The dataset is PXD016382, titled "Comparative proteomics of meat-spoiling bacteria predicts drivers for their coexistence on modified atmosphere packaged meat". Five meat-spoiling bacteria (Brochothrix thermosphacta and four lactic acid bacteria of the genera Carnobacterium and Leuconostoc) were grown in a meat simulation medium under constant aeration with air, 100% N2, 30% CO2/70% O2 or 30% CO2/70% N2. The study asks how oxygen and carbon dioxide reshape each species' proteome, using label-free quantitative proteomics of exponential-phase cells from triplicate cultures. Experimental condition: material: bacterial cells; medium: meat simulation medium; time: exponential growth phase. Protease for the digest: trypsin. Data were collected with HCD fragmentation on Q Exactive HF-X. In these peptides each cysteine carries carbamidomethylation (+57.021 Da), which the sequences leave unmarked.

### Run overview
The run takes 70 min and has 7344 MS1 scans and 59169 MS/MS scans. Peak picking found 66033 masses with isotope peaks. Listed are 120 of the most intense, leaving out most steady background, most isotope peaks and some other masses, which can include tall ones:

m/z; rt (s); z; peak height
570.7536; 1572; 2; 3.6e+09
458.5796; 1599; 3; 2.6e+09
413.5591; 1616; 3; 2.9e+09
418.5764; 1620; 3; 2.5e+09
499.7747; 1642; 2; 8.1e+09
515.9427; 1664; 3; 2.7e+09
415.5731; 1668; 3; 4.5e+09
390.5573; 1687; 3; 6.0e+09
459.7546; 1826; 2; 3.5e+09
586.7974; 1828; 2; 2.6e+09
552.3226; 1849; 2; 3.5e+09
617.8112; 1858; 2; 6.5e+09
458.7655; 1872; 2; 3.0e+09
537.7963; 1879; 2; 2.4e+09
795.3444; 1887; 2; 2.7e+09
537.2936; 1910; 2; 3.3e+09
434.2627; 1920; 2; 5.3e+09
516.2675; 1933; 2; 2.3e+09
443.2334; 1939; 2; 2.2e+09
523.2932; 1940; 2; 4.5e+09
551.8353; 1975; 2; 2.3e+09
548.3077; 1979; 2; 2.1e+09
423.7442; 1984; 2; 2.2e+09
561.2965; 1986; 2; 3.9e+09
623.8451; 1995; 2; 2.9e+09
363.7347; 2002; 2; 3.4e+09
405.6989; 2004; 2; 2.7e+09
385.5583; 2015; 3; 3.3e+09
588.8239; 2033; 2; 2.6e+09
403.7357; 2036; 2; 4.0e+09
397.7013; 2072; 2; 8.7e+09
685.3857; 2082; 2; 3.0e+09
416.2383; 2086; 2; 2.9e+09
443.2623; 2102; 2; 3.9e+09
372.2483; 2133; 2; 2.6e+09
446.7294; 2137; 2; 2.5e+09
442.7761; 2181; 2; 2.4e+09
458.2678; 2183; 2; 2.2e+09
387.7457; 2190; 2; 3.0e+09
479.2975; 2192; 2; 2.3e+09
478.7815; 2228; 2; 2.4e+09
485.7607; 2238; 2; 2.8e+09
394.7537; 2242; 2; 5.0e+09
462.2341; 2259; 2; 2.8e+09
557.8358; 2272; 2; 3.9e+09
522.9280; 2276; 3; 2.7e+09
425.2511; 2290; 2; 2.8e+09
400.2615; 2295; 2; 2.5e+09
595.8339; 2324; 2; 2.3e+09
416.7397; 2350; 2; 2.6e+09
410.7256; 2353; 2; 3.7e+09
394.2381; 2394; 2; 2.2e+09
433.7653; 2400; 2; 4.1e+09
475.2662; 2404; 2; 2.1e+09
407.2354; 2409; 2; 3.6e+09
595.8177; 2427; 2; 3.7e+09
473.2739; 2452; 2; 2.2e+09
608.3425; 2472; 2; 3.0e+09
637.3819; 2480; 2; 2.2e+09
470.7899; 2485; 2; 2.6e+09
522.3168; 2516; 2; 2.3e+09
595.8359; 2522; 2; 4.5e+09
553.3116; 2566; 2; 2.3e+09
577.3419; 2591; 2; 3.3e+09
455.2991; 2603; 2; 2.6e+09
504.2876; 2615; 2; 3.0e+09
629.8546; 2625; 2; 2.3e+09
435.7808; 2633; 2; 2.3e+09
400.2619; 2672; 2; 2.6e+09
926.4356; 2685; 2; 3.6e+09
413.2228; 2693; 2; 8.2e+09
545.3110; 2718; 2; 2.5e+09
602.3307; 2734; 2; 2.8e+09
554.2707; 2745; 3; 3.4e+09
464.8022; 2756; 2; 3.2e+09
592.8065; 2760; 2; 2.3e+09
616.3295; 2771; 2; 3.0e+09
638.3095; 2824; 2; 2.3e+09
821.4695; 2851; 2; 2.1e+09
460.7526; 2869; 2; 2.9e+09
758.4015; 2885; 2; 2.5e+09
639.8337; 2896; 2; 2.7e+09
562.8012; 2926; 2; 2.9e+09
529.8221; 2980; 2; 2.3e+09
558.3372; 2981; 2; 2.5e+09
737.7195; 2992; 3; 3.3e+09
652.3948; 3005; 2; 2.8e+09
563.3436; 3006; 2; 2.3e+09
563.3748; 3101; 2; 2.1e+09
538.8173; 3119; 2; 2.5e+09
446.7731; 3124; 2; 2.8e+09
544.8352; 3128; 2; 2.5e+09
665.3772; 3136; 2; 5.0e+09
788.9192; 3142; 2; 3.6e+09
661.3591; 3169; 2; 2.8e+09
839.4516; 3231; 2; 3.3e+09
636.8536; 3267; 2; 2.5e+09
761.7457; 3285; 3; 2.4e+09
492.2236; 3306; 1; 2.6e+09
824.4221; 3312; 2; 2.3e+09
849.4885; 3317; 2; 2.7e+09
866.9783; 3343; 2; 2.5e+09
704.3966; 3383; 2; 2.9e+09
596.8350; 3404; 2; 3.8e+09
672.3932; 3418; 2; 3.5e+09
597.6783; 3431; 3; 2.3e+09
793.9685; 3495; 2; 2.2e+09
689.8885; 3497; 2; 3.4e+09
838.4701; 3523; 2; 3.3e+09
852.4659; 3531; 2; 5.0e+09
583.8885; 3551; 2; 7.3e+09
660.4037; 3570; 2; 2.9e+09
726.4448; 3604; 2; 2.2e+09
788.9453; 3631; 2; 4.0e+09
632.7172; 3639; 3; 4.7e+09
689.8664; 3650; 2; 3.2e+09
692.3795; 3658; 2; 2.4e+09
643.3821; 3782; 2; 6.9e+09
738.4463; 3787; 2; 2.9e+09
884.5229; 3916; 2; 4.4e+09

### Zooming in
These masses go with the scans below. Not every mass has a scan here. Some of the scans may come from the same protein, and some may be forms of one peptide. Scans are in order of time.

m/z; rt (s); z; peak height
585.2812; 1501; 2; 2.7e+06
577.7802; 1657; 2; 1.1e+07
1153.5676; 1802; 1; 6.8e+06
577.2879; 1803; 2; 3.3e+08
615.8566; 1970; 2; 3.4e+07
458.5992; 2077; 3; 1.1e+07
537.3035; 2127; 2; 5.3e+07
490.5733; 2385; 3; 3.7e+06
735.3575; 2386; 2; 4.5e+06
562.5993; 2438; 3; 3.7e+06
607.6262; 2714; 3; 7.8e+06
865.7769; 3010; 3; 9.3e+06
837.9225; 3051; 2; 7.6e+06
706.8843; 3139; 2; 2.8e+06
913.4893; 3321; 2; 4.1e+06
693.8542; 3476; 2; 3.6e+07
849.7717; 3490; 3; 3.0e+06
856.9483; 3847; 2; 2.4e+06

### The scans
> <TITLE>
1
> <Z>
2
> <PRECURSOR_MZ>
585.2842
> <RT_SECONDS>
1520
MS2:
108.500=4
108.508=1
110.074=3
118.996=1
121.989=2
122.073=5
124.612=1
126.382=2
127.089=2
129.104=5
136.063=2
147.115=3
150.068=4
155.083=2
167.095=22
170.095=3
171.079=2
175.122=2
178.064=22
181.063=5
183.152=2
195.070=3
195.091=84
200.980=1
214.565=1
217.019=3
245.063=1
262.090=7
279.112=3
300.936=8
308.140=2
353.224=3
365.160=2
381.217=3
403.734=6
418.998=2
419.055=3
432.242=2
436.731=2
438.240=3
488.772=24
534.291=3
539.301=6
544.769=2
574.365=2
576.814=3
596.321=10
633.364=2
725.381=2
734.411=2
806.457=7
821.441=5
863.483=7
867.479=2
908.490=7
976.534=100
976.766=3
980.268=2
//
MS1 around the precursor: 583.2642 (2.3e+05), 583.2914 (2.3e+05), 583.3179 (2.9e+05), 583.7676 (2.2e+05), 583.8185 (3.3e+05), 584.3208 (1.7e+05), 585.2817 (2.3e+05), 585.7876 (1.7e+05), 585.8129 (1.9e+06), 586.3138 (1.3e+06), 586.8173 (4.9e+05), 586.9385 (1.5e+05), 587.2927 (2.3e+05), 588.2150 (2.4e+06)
Identified fragments:
147.115  y1
534.291  y5
633.364  y6
734.411  y7
821.441  y8
908.490  y9
262.090  b2
129.104  y1-H2O
245.063  b2-NH3
Sequences that fit: {"NM(ox)SSTVSNSVK": 0.90}

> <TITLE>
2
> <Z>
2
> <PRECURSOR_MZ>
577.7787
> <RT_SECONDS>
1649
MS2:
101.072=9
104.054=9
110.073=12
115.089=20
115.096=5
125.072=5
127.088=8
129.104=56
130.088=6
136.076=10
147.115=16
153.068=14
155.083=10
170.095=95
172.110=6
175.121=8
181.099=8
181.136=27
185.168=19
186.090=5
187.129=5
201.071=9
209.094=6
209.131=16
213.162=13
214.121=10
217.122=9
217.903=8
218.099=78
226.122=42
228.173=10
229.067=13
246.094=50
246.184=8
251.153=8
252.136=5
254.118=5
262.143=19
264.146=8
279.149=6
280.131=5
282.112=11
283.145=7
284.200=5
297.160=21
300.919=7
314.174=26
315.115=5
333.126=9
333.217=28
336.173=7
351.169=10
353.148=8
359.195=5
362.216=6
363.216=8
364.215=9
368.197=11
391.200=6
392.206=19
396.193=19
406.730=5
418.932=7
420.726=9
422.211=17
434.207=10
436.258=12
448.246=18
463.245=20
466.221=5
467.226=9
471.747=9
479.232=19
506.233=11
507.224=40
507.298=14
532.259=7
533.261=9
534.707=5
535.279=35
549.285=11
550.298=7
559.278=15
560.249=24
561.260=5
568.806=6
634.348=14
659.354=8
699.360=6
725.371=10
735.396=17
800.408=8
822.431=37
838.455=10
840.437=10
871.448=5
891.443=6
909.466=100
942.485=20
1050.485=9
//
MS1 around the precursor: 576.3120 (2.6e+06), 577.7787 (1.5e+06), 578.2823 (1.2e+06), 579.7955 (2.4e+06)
Identified fragments:
147.115  y1
246.184  y2
333.217  y3
448.246  y4
535.279  y5
634.348  y6
735.396  y7
822.431  y8
909.466  y9
246.094  b2
333.126  b3
129.104  y1-H2O
130.088  y1-NH3
228.173  y2-H2O
359.195  y7-H2O++
229.067  b2-NH3
315.115  b3-H2O
218.099  a2
104.054  imm(M)
Sequences that fit: {"NMSSTVSN(deam)SVK": 0.99}

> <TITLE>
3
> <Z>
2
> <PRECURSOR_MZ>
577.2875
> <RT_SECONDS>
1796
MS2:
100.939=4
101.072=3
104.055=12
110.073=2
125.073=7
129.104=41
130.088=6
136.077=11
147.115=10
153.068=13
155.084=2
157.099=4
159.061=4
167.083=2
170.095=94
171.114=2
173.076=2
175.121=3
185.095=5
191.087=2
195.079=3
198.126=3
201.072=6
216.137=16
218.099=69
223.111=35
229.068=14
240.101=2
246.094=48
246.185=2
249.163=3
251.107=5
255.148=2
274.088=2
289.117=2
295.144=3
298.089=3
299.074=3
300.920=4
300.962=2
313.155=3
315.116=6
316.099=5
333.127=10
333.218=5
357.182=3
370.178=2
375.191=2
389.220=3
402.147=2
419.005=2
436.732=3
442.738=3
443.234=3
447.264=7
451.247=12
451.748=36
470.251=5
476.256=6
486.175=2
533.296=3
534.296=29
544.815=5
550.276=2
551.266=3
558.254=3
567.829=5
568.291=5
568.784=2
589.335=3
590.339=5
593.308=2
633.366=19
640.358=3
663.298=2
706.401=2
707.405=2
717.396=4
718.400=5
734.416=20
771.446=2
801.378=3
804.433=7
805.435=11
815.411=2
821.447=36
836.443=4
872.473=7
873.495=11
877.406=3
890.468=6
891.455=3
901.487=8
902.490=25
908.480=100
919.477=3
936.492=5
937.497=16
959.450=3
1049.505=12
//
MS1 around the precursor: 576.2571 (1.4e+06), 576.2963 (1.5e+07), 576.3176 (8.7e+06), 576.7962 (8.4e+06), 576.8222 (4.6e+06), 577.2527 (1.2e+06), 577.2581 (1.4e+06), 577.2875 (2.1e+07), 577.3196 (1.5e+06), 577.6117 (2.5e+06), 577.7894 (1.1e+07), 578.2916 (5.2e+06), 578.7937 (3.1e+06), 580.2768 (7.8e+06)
Relative to scan 2, this peptide measures about 0.98 Da lighter. The peaks in common include scan 2's b2, b3, y1, y2 and y3. Moved by the same mass: that scan's y4 to 447.264, y5 to 534.296, y6 to 633.366, y7 to 734.416, y8 to 821.447.
Identified fragments:
147.115  y1
246.185  y2
333.218  y3
447.264  y4
534.296  y5
633.366  y6
734.416  y7
821.447  y8
908.480  y9
246.094  b2
333.127  b3
129.104  y1-H2O
130.088  y1-NH3
890.468  y9-H2O
891.455  y9-NH3
229.068  b2-NH3
315.116  b3-H2O
316.099  b3-NH3
402.147  b4-H2O
218.099  a2
289.117  internal-SNS
375.191  internal-SSTV
104.055  imm(M)
Sequences that fit: {"NMSSTVSNSVK": 0.99}

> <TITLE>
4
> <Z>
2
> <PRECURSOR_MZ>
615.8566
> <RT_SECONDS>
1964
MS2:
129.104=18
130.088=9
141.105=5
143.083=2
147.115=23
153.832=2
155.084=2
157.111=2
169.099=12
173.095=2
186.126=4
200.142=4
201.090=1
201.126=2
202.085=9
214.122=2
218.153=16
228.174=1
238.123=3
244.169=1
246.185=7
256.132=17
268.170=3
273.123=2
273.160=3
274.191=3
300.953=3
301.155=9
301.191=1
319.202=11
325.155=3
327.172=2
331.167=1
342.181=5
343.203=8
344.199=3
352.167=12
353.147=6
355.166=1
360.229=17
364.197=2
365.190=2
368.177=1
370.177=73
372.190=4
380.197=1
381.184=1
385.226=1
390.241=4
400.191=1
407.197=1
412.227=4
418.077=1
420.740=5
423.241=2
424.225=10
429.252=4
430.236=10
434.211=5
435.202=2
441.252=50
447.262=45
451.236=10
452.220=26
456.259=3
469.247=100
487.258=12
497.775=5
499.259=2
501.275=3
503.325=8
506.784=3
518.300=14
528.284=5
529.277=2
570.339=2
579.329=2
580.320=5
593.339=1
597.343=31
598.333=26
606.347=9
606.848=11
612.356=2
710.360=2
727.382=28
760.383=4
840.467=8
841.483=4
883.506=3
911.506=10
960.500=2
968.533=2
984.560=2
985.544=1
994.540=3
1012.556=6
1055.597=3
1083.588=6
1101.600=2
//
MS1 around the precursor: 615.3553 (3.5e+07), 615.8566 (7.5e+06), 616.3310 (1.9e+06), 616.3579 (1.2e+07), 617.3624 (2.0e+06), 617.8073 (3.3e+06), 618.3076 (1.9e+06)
Identified fragments:
147.115  y1
218.153  y2
319.202  y3
390.241  y4
503.325  y5
612.356  b6
727.382  b7
364.197  b7++
840.467  b8
420.740  b8++
911.506  b9
456.259  b9++
1012.556  b10
506.784  b10++
1083.588  b11
129.104  y1-H2O
130.088  y1-NH3
200.142  y2-H2O
201.126  y2-NH3
301.191  y3-H2O
1055.597  y11-H2O
710.360  b7-NH3
412.227  b8-NH3++
994.540  b10-H2O
497.775  b10-H2O++
883.506  a9
984.560  a10
606.347  precursor-H2O++
606.848  precursor-NH3++
Sequences that fit: {"RLAEAADLATAK via the M+1 peak": 0.99}

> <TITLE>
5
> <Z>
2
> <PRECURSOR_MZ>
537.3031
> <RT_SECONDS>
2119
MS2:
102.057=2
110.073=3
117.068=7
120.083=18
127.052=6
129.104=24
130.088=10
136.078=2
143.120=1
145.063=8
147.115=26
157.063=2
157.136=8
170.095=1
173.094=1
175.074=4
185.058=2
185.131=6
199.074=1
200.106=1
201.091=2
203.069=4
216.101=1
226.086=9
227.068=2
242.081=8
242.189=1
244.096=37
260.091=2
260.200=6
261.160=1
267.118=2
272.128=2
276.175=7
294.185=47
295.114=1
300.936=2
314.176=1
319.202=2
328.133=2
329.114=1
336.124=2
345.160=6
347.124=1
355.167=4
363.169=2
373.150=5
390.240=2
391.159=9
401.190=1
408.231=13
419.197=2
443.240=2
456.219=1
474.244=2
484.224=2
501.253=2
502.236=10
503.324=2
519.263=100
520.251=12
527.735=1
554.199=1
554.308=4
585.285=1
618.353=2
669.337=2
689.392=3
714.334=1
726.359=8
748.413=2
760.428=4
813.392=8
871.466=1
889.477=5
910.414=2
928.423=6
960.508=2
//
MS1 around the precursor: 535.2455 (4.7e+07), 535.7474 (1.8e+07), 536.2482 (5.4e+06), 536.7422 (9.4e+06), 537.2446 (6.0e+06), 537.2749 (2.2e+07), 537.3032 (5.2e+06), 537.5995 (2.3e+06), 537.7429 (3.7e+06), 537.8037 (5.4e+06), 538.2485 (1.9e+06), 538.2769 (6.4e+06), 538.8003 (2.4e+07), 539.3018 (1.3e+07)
Identified fragments:
147.115  y1
319.202  y3
390.240  y4
503.324  y5
618.353  y6
689.392  y7
760.428  y8
889.477  y9
960.508  y10
185.131  b2
314.176  b3
129.104  y1-H2O
130.088  y1-NH3
871.466  y9-H2O
157.136  a2
102.057  imm(E)
Sequences that fit: {"LAEAADLATAK": 0.90}
Another precursor seems to contribute: GSDSGDYMLK [z=2] - b2 145.063, b3 260.091, y2 260.200, b4 347.124, y4 554.308, y5 669.337, y6 726.359, y7 813.392, y8 928.423

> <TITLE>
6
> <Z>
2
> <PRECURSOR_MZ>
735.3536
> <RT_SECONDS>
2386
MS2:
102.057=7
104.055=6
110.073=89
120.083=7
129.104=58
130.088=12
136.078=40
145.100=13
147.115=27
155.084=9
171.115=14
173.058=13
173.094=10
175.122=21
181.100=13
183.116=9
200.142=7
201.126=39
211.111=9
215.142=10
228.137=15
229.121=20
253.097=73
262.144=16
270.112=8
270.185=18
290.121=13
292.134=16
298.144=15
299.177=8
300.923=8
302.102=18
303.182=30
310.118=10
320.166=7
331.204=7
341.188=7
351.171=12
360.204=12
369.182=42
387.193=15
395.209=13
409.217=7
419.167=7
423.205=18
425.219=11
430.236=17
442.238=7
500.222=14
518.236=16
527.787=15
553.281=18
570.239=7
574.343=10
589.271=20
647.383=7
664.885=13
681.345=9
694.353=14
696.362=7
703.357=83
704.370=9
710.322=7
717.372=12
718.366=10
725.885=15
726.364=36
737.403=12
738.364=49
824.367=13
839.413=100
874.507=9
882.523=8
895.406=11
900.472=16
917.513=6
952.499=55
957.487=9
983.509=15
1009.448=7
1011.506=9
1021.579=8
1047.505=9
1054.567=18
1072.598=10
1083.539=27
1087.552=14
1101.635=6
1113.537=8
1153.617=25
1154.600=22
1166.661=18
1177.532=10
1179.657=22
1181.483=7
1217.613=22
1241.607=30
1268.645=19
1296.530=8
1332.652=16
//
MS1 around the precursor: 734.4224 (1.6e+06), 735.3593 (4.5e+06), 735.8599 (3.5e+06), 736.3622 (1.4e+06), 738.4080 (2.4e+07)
Identified fragments:
175.122  y1
303.182  y2
360.204  y3
574.343  y5
737.403  y6
900.472  y7
1047.505  y8
1217.613  y10
1332.652  y11
253.097  b2
310.118  b3
423.205  b4
570.239  b5
983.509  y8-CH4SO
1153.617  y10-CH4SO
1268.645  y11-CH4SO
395.209  a4
703.357  precursor-CH4SO++
299.177  internal-IGQ
104.055  imm(M)
110.073  imm(H)
136.078  imm(Y)
Sequences that fit: {"HDGLM(ox)YYTIGQR": 0.99}
Another precursor seems to contribute: EVSAMITGQGAYSR [z=2] - b2 229.121, b4 387.193, y3 425.219, b5 518.236, y5 553.281, y6 681.345, y7 738.364, y8 839.413, y9 952.499, y10 1083.539, y12 1241.607

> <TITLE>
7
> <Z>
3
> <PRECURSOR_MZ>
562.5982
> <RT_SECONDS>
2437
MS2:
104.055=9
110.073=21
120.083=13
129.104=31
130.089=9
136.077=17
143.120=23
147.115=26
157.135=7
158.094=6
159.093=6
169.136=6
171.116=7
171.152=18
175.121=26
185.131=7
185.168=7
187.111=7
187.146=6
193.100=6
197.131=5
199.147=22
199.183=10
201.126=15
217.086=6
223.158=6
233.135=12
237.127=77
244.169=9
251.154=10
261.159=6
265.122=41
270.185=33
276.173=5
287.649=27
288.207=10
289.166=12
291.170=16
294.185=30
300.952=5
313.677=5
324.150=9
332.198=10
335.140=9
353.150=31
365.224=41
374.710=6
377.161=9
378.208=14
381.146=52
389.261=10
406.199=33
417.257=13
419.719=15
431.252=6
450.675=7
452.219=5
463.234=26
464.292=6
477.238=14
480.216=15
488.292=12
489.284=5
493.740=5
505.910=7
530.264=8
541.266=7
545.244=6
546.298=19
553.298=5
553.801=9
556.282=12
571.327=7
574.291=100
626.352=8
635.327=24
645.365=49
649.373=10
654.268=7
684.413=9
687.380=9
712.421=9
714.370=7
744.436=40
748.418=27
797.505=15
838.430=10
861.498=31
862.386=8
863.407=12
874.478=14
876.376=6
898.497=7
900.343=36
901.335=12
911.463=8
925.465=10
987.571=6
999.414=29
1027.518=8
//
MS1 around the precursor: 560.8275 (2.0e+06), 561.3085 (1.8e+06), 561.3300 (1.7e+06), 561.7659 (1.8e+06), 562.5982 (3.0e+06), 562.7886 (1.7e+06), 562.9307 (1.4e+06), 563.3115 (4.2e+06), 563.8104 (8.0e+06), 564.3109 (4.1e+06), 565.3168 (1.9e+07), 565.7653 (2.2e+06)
Identified fragments:
147.115  y1
291.170  y3
406.199  y4
477.238  y5
574.291  y6
287.649  y6++
687.380  y7
324.150  b2
654.268  b5
900.343  b7
450.675  b7++
999.414  b8
129.104  y1-H2O
130.089  y1-NH3
556.282  y6-H2O
104.055  imm(M)
110.073  imm(H)
159.093  imm(W)
Sequences that fit: {"WHDQSMDVIPAN(deam)GSK": 0.99}

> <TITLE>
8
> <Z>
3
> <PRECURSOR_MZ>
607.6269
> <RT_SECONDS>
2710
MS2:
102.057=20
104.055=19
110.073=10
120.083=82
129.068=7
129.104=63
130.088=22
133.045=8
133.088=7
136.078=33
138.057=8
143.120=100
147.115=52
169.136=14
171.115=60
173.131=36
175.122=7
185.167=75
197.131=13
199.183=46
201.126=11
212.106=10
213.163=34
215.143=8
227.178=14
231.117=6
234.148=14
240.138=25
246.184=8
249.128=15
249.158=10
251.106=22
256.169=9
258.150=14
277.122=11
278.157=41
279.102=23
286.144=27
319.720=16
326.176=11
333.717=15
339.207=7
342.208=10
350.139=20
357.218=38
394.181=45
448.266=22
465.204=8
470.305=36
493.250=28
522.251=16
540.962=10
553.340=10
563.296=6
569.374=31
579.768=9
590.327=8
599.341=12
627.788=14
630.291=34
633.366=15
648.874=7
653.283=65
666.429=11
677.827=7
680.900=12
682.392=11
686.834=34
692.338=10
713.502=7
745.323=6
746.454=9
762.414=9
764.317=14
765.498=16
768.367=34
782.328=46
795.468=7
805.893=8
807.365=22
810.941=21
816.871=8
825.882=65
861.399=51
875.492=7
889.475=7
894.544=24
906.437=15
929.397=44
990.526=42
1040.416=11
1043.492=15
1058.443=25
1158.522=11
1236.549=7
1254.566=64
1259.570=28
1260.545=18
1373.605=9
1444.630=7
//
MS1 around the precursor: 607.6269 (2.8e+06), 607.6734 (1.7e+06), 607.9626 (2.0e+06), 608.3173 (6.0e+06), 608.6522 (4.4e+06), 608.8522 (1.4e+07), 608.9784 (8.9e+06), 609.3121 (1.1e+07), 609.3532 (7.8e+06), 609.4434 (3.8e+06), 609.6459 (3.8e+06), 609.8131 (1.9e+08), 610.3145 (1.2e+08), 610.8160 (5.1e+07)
Identified fragments:
147.115  y1
278.157  y2
448.266  y4
563.296  y5
692.338  y6
807.365  y7
906.437  y8
1043.492  y9
522.251  y9++
1158.522  y10
579.768  y10++
1259.570  y11
630.291  y11++
686.834  y12++
768.367  y13++
825.882  y14++
861.399  y15++
171.115  b2
286.144  b3
1373.605  b12
129.104  y1-H2O
130.088  y1-NH3
677.827  y12-H2O++
816.871  y14-H2O++
143.120  a2
258.150  a3
350.139  internal-ADY
102.057  imm(E)
104.055  imm(M)
110.073  imm(H)
136.078  imm(Y)
Sequences that fit: {"VADYITDHVDEDGIMK": 0.99}
Another precursor seems to contribute: VLEKVPVEFECVCSK [z=3] - b2 213.163, y2 234.148, b3 342.208, y3 394.181, b4 470.305, y4 493.250, b5 569.374, y5 653.283, b6 666.429, b7 765.498, y6 782.328, b8 894.544, y7 929.397, y8 1058.443, y10 1254.566

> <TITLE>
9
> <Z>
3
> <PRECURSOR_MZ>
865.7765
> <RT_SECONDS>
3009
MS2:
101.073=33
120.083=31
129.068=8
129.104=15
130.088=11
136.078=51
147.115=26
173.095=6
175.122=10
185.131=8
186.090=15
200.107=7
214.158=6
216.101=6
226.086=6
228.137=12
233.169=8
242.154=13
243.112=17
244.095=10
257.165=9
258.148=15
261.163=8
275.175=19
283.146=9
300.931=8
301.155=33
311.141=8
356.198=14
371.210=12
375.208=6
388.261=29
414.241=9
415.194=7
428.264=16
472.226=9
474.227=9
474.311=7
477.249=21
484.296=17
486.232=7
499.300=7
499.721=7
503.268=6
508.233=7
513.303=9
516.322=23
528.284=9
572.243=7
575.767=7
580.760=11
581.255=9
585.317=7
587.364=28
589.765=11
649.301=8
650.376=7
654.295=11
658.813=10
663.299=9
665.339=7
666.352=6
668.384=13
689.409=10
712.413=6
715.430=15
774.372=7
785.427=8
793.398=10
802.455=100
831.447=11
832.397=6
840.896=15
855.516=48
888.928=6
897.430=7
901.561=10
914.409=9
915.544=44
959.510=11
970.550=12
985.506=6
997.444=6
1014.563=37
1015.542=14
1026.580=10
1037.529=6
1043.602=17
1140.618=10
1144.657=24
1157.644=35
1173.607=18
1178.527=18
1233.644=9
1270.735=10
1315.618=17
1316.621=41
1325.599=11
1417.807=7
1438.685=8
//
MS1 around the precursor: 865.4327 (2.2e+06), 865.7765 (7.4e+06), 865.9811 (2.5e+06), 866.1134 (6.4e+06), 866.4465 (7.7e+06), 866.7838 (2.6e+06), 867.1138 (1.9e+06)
Identified fragments:
147.115  y1
275.175  y2
388.261  y3
516.322  y4
587.364  y5
802.455  y7
915.544  y8
1043.602  y9
1157.644  y10
1270.735  y11
1417.807  y12
186.090  b2
914.409  b8
508.233  b9++
1178.527  b10
589.765  b10++
1325.599  b11
663.299  b11++
1438.685  b12
840.896  b14++
129.104  y1-H2O
130.088  y1-NH3
257.165  y2-H2O
258.148  y2-NH3
499.300  y4-NH3
785.427  y7-NH3
1026.580  y9-NH3
513.303  y9-H2O++
1140.618  y10-NH3
654.295  b6-NH3
997.444  b9-H2O
499.721  b9-NH3++
580.760  b10-H2O++
581.255  b10-NH3++
888.928  b15-NH3++
356.198  internal-LNQ
371.210  internal-QNK
375.208  internal-FLN
503.268  internal-FLNQ
101.073  imm(Q)
120.083  imm(F)
136.078  imm(Y)
Sequences that fit: {"GQDQNKDQTYFLNQLSQAQLQK": 0.99}
Another precursor seems to contribute: TAQLPTVEDYCYIR [z=2] - b2 173.095, y1 175.122, b3 301.155, b4 414.241, y5 774.372, y10 1315.618

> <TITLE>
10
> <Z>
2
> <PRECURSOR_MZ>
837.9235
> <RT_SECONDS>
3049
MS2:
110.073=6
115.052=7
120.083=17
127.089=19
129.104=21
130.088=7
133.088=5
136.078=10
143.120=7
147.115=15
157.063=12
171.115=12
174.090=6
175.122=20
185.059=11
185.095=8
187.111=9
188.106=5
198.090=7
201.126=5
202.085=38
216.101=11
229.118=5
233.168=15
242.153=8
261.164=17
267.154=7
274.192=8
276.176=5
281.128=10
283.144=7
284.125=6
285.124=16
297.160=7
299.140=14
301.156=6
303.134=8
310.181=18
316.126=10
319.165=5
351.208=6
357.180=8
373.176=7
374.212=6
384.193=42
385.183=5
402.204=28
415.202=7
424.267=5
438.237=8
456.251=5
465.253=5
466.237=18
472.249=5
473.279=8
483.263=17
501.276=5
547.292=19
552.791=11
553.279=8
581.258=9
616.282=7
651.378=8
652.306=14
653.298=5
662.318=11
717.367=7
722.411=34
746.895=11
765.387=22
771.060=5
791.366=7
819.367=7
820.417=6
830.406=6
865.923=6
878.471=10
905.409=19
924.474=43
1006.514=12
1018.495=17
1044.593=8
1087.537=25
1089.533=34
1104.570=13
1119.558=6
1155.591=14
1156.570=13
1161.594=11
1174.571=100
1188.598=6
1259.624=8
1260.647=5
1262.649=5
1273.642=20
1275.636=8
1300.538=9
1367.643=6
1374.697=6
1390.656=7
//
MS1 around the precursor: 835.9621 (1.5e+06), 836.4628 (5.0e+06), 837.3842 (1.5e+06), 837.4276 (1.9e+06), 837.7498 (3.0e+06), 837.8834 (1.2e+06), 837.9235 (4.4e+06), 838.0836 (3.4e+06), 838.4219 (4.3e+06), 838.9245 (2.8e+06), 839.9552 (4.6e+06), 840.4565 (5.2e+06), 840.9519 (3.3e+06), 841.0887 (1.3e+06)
Identified fragments:
175.122  y1
274.192  y2
651.378  y5
722.411  y6
924.474  y8
1087.537  y9
1174.571  y10
1273.642  y11
1374.697  y12
187.111  b2
301.156  b3
402.204  b4
501.276  b5
820.417  y7-NH3
1156.570  y10-H2O
283.144  b3-H2O
284.125  b3-NH3
384.193  b4-H2O
385.183  b4-NH3
483.263  b5-H2O
374.212  a4
473.279  a5
285.124  internal-SNT-H2O
303.134  internal-SNT
120.083  imm(F)
136.078  imm(Y)
Sequences that fit: {"VSNTVSYSN(deam)AFMVVR": 0.98}

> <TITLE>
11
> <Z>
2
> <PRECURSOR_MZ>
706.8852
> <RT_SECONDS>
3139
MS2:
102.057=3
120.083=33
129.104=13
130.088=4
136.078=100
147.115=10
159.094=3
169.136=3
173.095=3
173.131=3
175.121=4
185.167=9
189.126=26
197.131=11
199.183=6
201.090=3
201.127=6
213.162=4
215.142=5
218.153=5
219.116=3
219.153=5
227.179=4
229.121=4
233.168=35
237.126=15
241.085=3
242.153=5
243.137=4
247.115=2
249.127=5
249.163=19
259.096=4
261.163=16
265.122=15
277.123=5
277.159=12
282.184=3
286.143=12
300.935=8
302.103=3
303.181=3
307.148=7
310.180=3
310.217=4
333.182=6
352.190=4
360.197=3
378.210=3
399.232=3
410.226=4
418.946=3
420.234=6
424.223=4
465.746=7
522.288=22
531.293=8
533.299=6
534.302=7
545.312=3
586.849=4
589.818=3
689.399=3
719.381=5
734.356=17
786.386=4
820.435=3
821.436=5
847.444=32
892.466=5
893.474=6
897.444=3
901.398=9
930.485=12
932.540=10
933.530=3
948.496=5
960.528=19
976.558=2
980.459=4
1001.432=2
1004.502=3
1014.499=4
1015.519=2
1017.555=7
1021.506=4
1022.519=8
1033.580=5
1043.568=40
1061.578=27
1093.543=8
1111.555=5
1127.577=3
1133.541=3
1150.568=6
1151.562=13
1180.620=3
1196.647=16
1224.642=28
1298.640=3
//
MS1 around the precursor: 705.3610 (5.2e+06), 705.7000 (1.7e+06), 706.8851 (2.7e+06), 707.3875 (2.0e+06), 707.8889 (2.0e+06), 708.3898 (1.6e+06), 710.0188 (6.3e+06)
Identified fragments:
189.126  y2
352.190  y3
277.159  b2
734.356  b6
847.444  b7
424.223  b7++
960.528  b8
1061.578  b9
531.293  b9++
1224.642  b10
1043.568  b9-H2O
522.288  b9-H2O++
249.163  a2
1033.580  a9
1196.647  a10
197.131  internal-IT-H2O
199.183  internal-II-CO
215.142  internal-IT
227.179  internal-II
237.126  internal-TY-CO
243.137  internal-EI
265.122  internal-TY
302.103  internal-DGE
360.197  internal-ITY-H2O
378.210  internal-ITY
102.057  imm(E)
136.078  imm(Y)
Sequences that fit: {"IYRDGEIITYLG": 0.99}
Another precursor seems to contribute: LFEEATWSIDAK [z=2] - y1 147.115, y2 218.153, b2 261.163, y3 333.182, y5 533.299, y6 719.381, y7 820.435

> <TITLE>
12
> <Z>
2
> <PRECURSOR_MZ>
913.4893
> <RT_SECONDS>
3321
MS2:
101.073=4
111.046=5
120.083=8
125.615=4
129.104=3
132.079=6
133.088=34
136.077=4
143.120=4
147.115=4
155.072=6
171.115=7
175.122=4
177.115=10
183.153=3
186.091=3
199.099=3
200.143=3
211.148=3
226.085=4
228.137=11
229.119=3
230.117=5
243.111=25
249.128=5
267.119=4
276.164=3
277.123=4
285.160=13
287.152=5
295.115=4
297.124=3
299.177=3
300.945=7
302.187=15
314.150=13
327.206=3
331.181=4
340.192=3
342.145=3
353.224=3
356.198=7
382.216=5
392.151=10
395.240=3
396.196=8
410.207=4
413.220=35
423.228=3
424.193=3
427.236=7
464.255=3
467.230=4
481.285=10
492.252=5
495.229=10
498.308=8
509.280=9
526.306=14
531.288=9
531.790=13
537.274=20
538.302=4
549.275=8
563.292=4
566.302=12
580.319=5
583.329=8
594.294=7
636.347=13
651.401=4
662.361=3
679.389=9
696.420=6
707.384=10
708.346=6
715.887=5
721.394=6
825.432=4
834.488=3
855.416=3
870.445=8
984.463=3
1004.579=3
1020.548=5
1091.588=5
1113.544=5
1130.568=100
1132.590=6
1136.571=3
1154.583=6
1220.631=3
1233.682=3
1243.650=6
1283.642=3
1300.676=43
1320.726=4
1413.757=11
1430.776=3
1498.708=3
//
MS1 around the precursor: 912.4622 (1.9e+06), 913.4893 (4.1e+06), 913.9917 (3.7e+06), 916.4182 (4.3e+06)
Identified fragments:
147.115  y1
423.228  y3
537.274  y4
636.347  y5
707.384  y6
870.445  y7
1130.568  y9
1243.650  y10
1300.676  y11
1413.757  y12
171.115  b2
285.160  b3
413.220  b4
526.306  b5
583.329  b6
696.420  b7
129.104  y1-H2O
1113.544  y9-NH3
1283.642  y11-NH3
396.196  b4-NH3
509.280  b5-NH3
566.302  b6-NH3
679.389  b7-NH3
143.120  a2
498.308  a5
183.153  internal-IP-CO
186.091  internal-AN
211.148  internal-IP
243.111  internal-NQ
249.128  internal-FE-CO
277.123  internal-FE
299.177  internal-QIG
314.150  internal-ANQ
356.198  internal-NQI
424.193  internal-PYY
427.236  internal-ANQI
495.229  internal-PYYA
708.346  internal-PYYAVN
101.073  imm(Q)
120.083  imm(F)
136.077  imm(Y)
Sequences that fit: {"VANQIGIPYYAVNFEK": 0.99}

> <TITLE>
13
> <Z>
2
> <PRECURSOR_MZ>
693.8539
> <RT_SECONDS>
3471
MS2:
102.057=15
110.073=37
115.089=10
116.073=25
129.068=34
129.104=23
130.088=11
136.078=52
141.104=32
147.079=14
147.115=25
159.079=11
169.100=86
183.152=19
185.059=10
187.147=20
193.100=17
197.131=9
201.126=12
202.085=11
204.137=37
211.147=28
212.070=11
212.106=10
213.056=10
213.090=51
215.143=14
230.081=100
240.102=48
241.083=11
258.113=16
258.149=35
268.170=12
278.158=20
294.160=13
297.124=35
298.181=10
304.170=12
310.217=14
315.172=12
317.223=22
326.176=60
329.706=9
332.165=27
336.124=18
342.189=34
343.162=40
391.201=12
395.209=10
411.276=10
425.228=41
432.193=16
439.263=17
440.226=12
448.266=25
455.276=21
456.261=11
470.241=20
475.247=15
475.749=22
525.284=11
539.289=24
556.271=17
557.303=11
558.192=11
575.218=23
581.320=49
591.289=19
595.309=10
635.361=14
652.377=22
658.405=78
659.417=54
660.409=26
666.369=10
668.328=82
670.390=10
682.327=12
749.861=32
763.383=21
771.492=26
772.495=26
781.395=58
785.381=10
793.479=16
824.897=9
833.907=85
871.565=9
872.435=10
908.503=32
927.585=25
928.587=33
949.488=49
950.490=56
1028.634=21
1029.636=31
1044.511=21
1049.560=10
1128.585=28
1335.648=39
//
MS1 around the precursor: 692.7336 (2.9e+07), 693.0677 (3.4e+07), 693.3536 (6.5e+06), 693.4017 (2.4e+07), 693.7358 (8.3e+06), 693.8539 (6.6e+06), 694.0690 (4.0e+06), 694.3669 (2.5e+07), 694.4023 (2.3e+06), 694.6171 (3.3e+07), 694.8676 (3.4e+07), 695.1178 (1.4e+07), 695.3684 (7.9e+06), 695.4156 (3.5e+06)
Identified fragments:
147.115  y1
278.158  y2
425.228  y3
581.320  y5
793.479  y7
908.503  y8
1128.585  y10
258.113  b2
129.104  y1-H2O
130.088  y1-NH3
240.102  b2-H2O
241.083  b2-NH3
297.124  b3-H2O
575.218  b5-H2O
102.057  a1
136.078  imm(Y)
Sequences that fit: {"EQGYDVIGVFMK via the M+1 peak": 0.99}

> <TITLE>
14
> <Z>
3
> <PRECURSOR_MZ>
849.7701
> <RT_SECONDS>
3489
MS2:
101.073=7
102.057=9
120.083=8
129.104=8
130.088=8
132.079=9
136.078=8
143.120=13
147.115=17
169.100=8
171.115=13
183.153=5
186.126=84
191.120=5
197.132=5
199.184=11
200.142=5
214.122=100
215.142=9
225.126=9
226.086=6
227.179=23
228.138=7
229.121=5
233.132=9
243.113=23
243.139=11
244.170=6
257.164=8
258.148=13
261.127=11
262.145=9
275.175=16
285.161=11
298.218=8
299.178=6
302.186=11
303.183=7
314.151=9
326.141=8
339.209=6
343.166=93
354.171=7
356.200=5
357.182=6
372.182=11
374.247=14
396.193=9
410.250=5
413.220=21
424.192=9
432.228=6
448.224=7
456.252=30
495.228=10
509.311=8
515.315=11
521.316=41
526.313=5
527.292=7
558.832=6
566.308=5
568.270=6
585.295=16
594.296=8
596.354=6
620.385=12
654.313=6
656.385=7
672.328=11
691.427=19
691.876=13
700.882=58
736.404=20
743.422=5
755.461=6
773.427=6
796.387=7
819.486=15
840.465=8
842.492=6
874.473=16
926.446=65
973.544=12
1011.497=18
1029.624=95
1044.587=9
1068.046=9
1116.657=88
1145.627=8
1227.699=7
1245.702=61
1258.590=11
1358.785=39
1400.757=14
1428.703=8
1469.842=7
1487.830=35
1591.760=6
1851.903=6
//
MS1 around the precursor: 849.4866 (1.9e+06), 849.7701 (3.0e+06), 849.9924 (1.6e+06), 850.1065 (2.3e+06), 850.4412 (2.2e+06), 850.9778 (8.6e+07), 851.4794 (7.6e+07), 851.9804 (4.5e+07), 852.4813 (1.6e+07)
Relative to scan 12, this peptide measures about 721.32 Da heavier. Shared peaks include scan 12's b2, b3, b4 and y1. Moved by the same mass: that scan's y4 to 1258.590 (y9 here), y6 to 1428.703 (y11 here), y7 to 1591.760 (y12 here), y9 to 1851.903 (y14 here).
Identified fragments:
147.115  y1
262.145  y2
448.224  y3
1258.590  y9
1428.703  y11
1591.760  y12
796.387  y12++
1851.903  y14
926.446  y14++
1011.497  y16++
1068.046  y17++
171.115  b2
285.161  b3
413.220  b4
129.104  y1-H2O
130.088  y1-NH3
396.193  b4-NH3
566.308  b6-NH3
143.120  a2
257.164  a3
101.073  imm(Q)
102.057  imm(E)
120.083  imm(F)
136.078  imm(Y)
Sequences that fit: {"VANQIGIPYYAVNFEKEYWDK": 0.99}

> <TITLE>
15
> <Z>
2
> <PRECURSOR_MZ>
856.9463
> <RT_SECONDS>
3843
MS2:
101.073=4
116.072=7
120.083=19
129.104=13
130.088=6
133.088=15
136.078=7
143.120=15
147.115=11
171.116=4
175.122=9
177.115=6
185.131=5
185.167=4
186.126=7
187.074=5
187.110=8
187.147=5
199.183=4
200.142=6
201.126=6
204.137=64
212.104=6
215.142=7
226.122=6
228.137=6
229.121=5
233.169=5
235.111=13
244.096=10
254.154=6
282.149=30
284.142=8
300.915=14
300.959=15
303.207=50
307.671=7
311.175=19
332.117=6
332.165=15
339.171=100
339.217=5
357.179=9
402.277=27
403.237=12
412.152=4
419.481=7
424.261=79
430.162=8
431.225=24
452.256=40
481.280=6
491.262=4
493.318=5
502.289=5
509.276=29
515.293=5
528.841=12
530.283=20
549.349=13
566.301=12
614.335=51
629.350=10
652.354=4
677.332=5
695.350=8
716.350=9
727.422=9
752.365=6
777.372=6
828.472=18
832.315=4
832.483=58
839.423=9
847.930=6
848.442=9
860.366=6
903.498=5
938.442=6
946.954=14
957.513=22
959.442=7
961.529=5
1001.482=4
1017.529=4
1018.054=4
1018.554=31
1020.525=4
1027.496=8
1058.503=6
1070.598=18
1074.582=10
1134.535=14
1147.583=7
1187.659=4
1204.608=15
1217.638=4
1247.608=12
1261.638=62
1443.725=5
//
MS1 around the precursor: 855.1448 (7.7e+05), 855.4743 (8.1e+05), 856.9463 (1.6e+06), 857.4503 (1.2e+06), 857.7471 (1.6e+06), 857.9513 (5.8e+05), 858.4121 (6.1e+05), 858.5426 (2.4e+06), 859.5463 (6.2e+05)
Identified fragments:
147.115  y1
204.137  y2
303.207  y3
402.277  y4
549.349  y5
832.483  y7
961.529  y8
1018.554  y9
1204.608  y11
1261.638  y12
282.149  b3
339.171  b4
452.256  b5
509.276  b6
566.301  b7
695.350  b8
752.365  b9
129.104  y1-H2O
130.088  y1-NH3
186.126  y2-H2O
187.110  y2-NH3
677.332  b8-H2O
254.154  a3
311.175  a4
424.261  a5
481.280  a6
848.442  precursor-NH3++
143.120  internal-GL-CO
171.116  internal-GL
187.074  internal-GE
228.137  internal-GLG
244.096  internal-GGE
284.142  internal-PW
357.179  internal-IGGE
403.237  internal-FVVG
530.283  internal-PWFV
629.350  internal-PWFVV
101.073  imm(Q)
120.083  imm(F)
Sequences that fit: {"(pyro)-QGLGIGGEGEPWFVVGK": 0.99}

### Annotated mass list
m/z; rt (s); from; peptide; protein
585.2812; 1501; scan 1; NM(ox)SSTVSNSVK; DUF948 domain-containing protein (A0A1D2JX49)
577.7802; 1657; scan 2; NMSSTVSN(deam)SVK; DUF948 domain-containing protein (A0A1D2JX49)
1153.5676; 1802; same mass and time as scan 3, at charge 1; NMSSTVSNSVK; DUF948 domain-containing protein (A0A1D2JX49)
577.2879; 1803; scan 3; NMSSTVSNSVK; DUF948 domain-containing protein (A0A1D2JX49)
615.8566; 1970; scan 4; RLAEAADLATAK via the M+1 peak; mnmA
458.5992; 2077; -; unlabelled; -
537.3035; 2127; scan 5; LAEAADLATAK; mnmA
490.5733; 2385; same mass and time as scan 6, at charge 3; HDGLM(ox)YYTIGQR; mnmA
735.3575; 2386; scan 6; HDGLM(ox)YYTIGQR; mnmA
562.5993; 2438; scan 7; WHDQSMDVIPAN(deam)GSK; ykrA
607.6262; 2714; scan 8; VADYITDHVDEDGIMK; ykrA
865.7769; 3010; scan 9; GQDQNKDQTYFLNQLSQAQLQK; mnmA
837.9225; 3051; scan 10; VSNTVSYSN(deam)AFMVVR; DUF948 domain-containing protein (A0A1D2JX49)
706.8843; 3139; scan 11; IYRDGEIITYLG; mnmA
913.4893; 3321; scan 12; VANQIGIPYYAVNFEK; mnmA
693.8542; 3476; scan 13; EQGYDVIGVFMK via the M+1 peak; mnmA
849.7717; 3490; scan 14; VANQIGIPYYAVNFEKEYWDK; mnmA
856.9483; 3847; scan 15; (pyro)-QGLGIGGEGEPWFVVGK; mnmA

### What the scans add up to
- Scans 1, 2, 3 and 10: 2 peptides of DUF948 domain-containing protein (BTBSAS_200006, A0A1D2JX49). These scans cover residues 99-109 and 115-129 of its 142 residues.
- Scans 4, 5, 6, 9, 11, 12, 13, 14 and 15: 9 peptides of tRNA-specific 2-thiouridylase MnmA (mnmA, A0A1D2KJ03). These scans cover residues 30-41, 64-84, 147-168, 183-194, 235-263 and 361-372 of its 372 residues.
- Scans 7 and 8: 2 peptides of Cof-type HAD-IIB family hydrolase (ykrA, A0A1D2LTI8). These scans cover residues 169-183 and 233-248 of its 256 residues.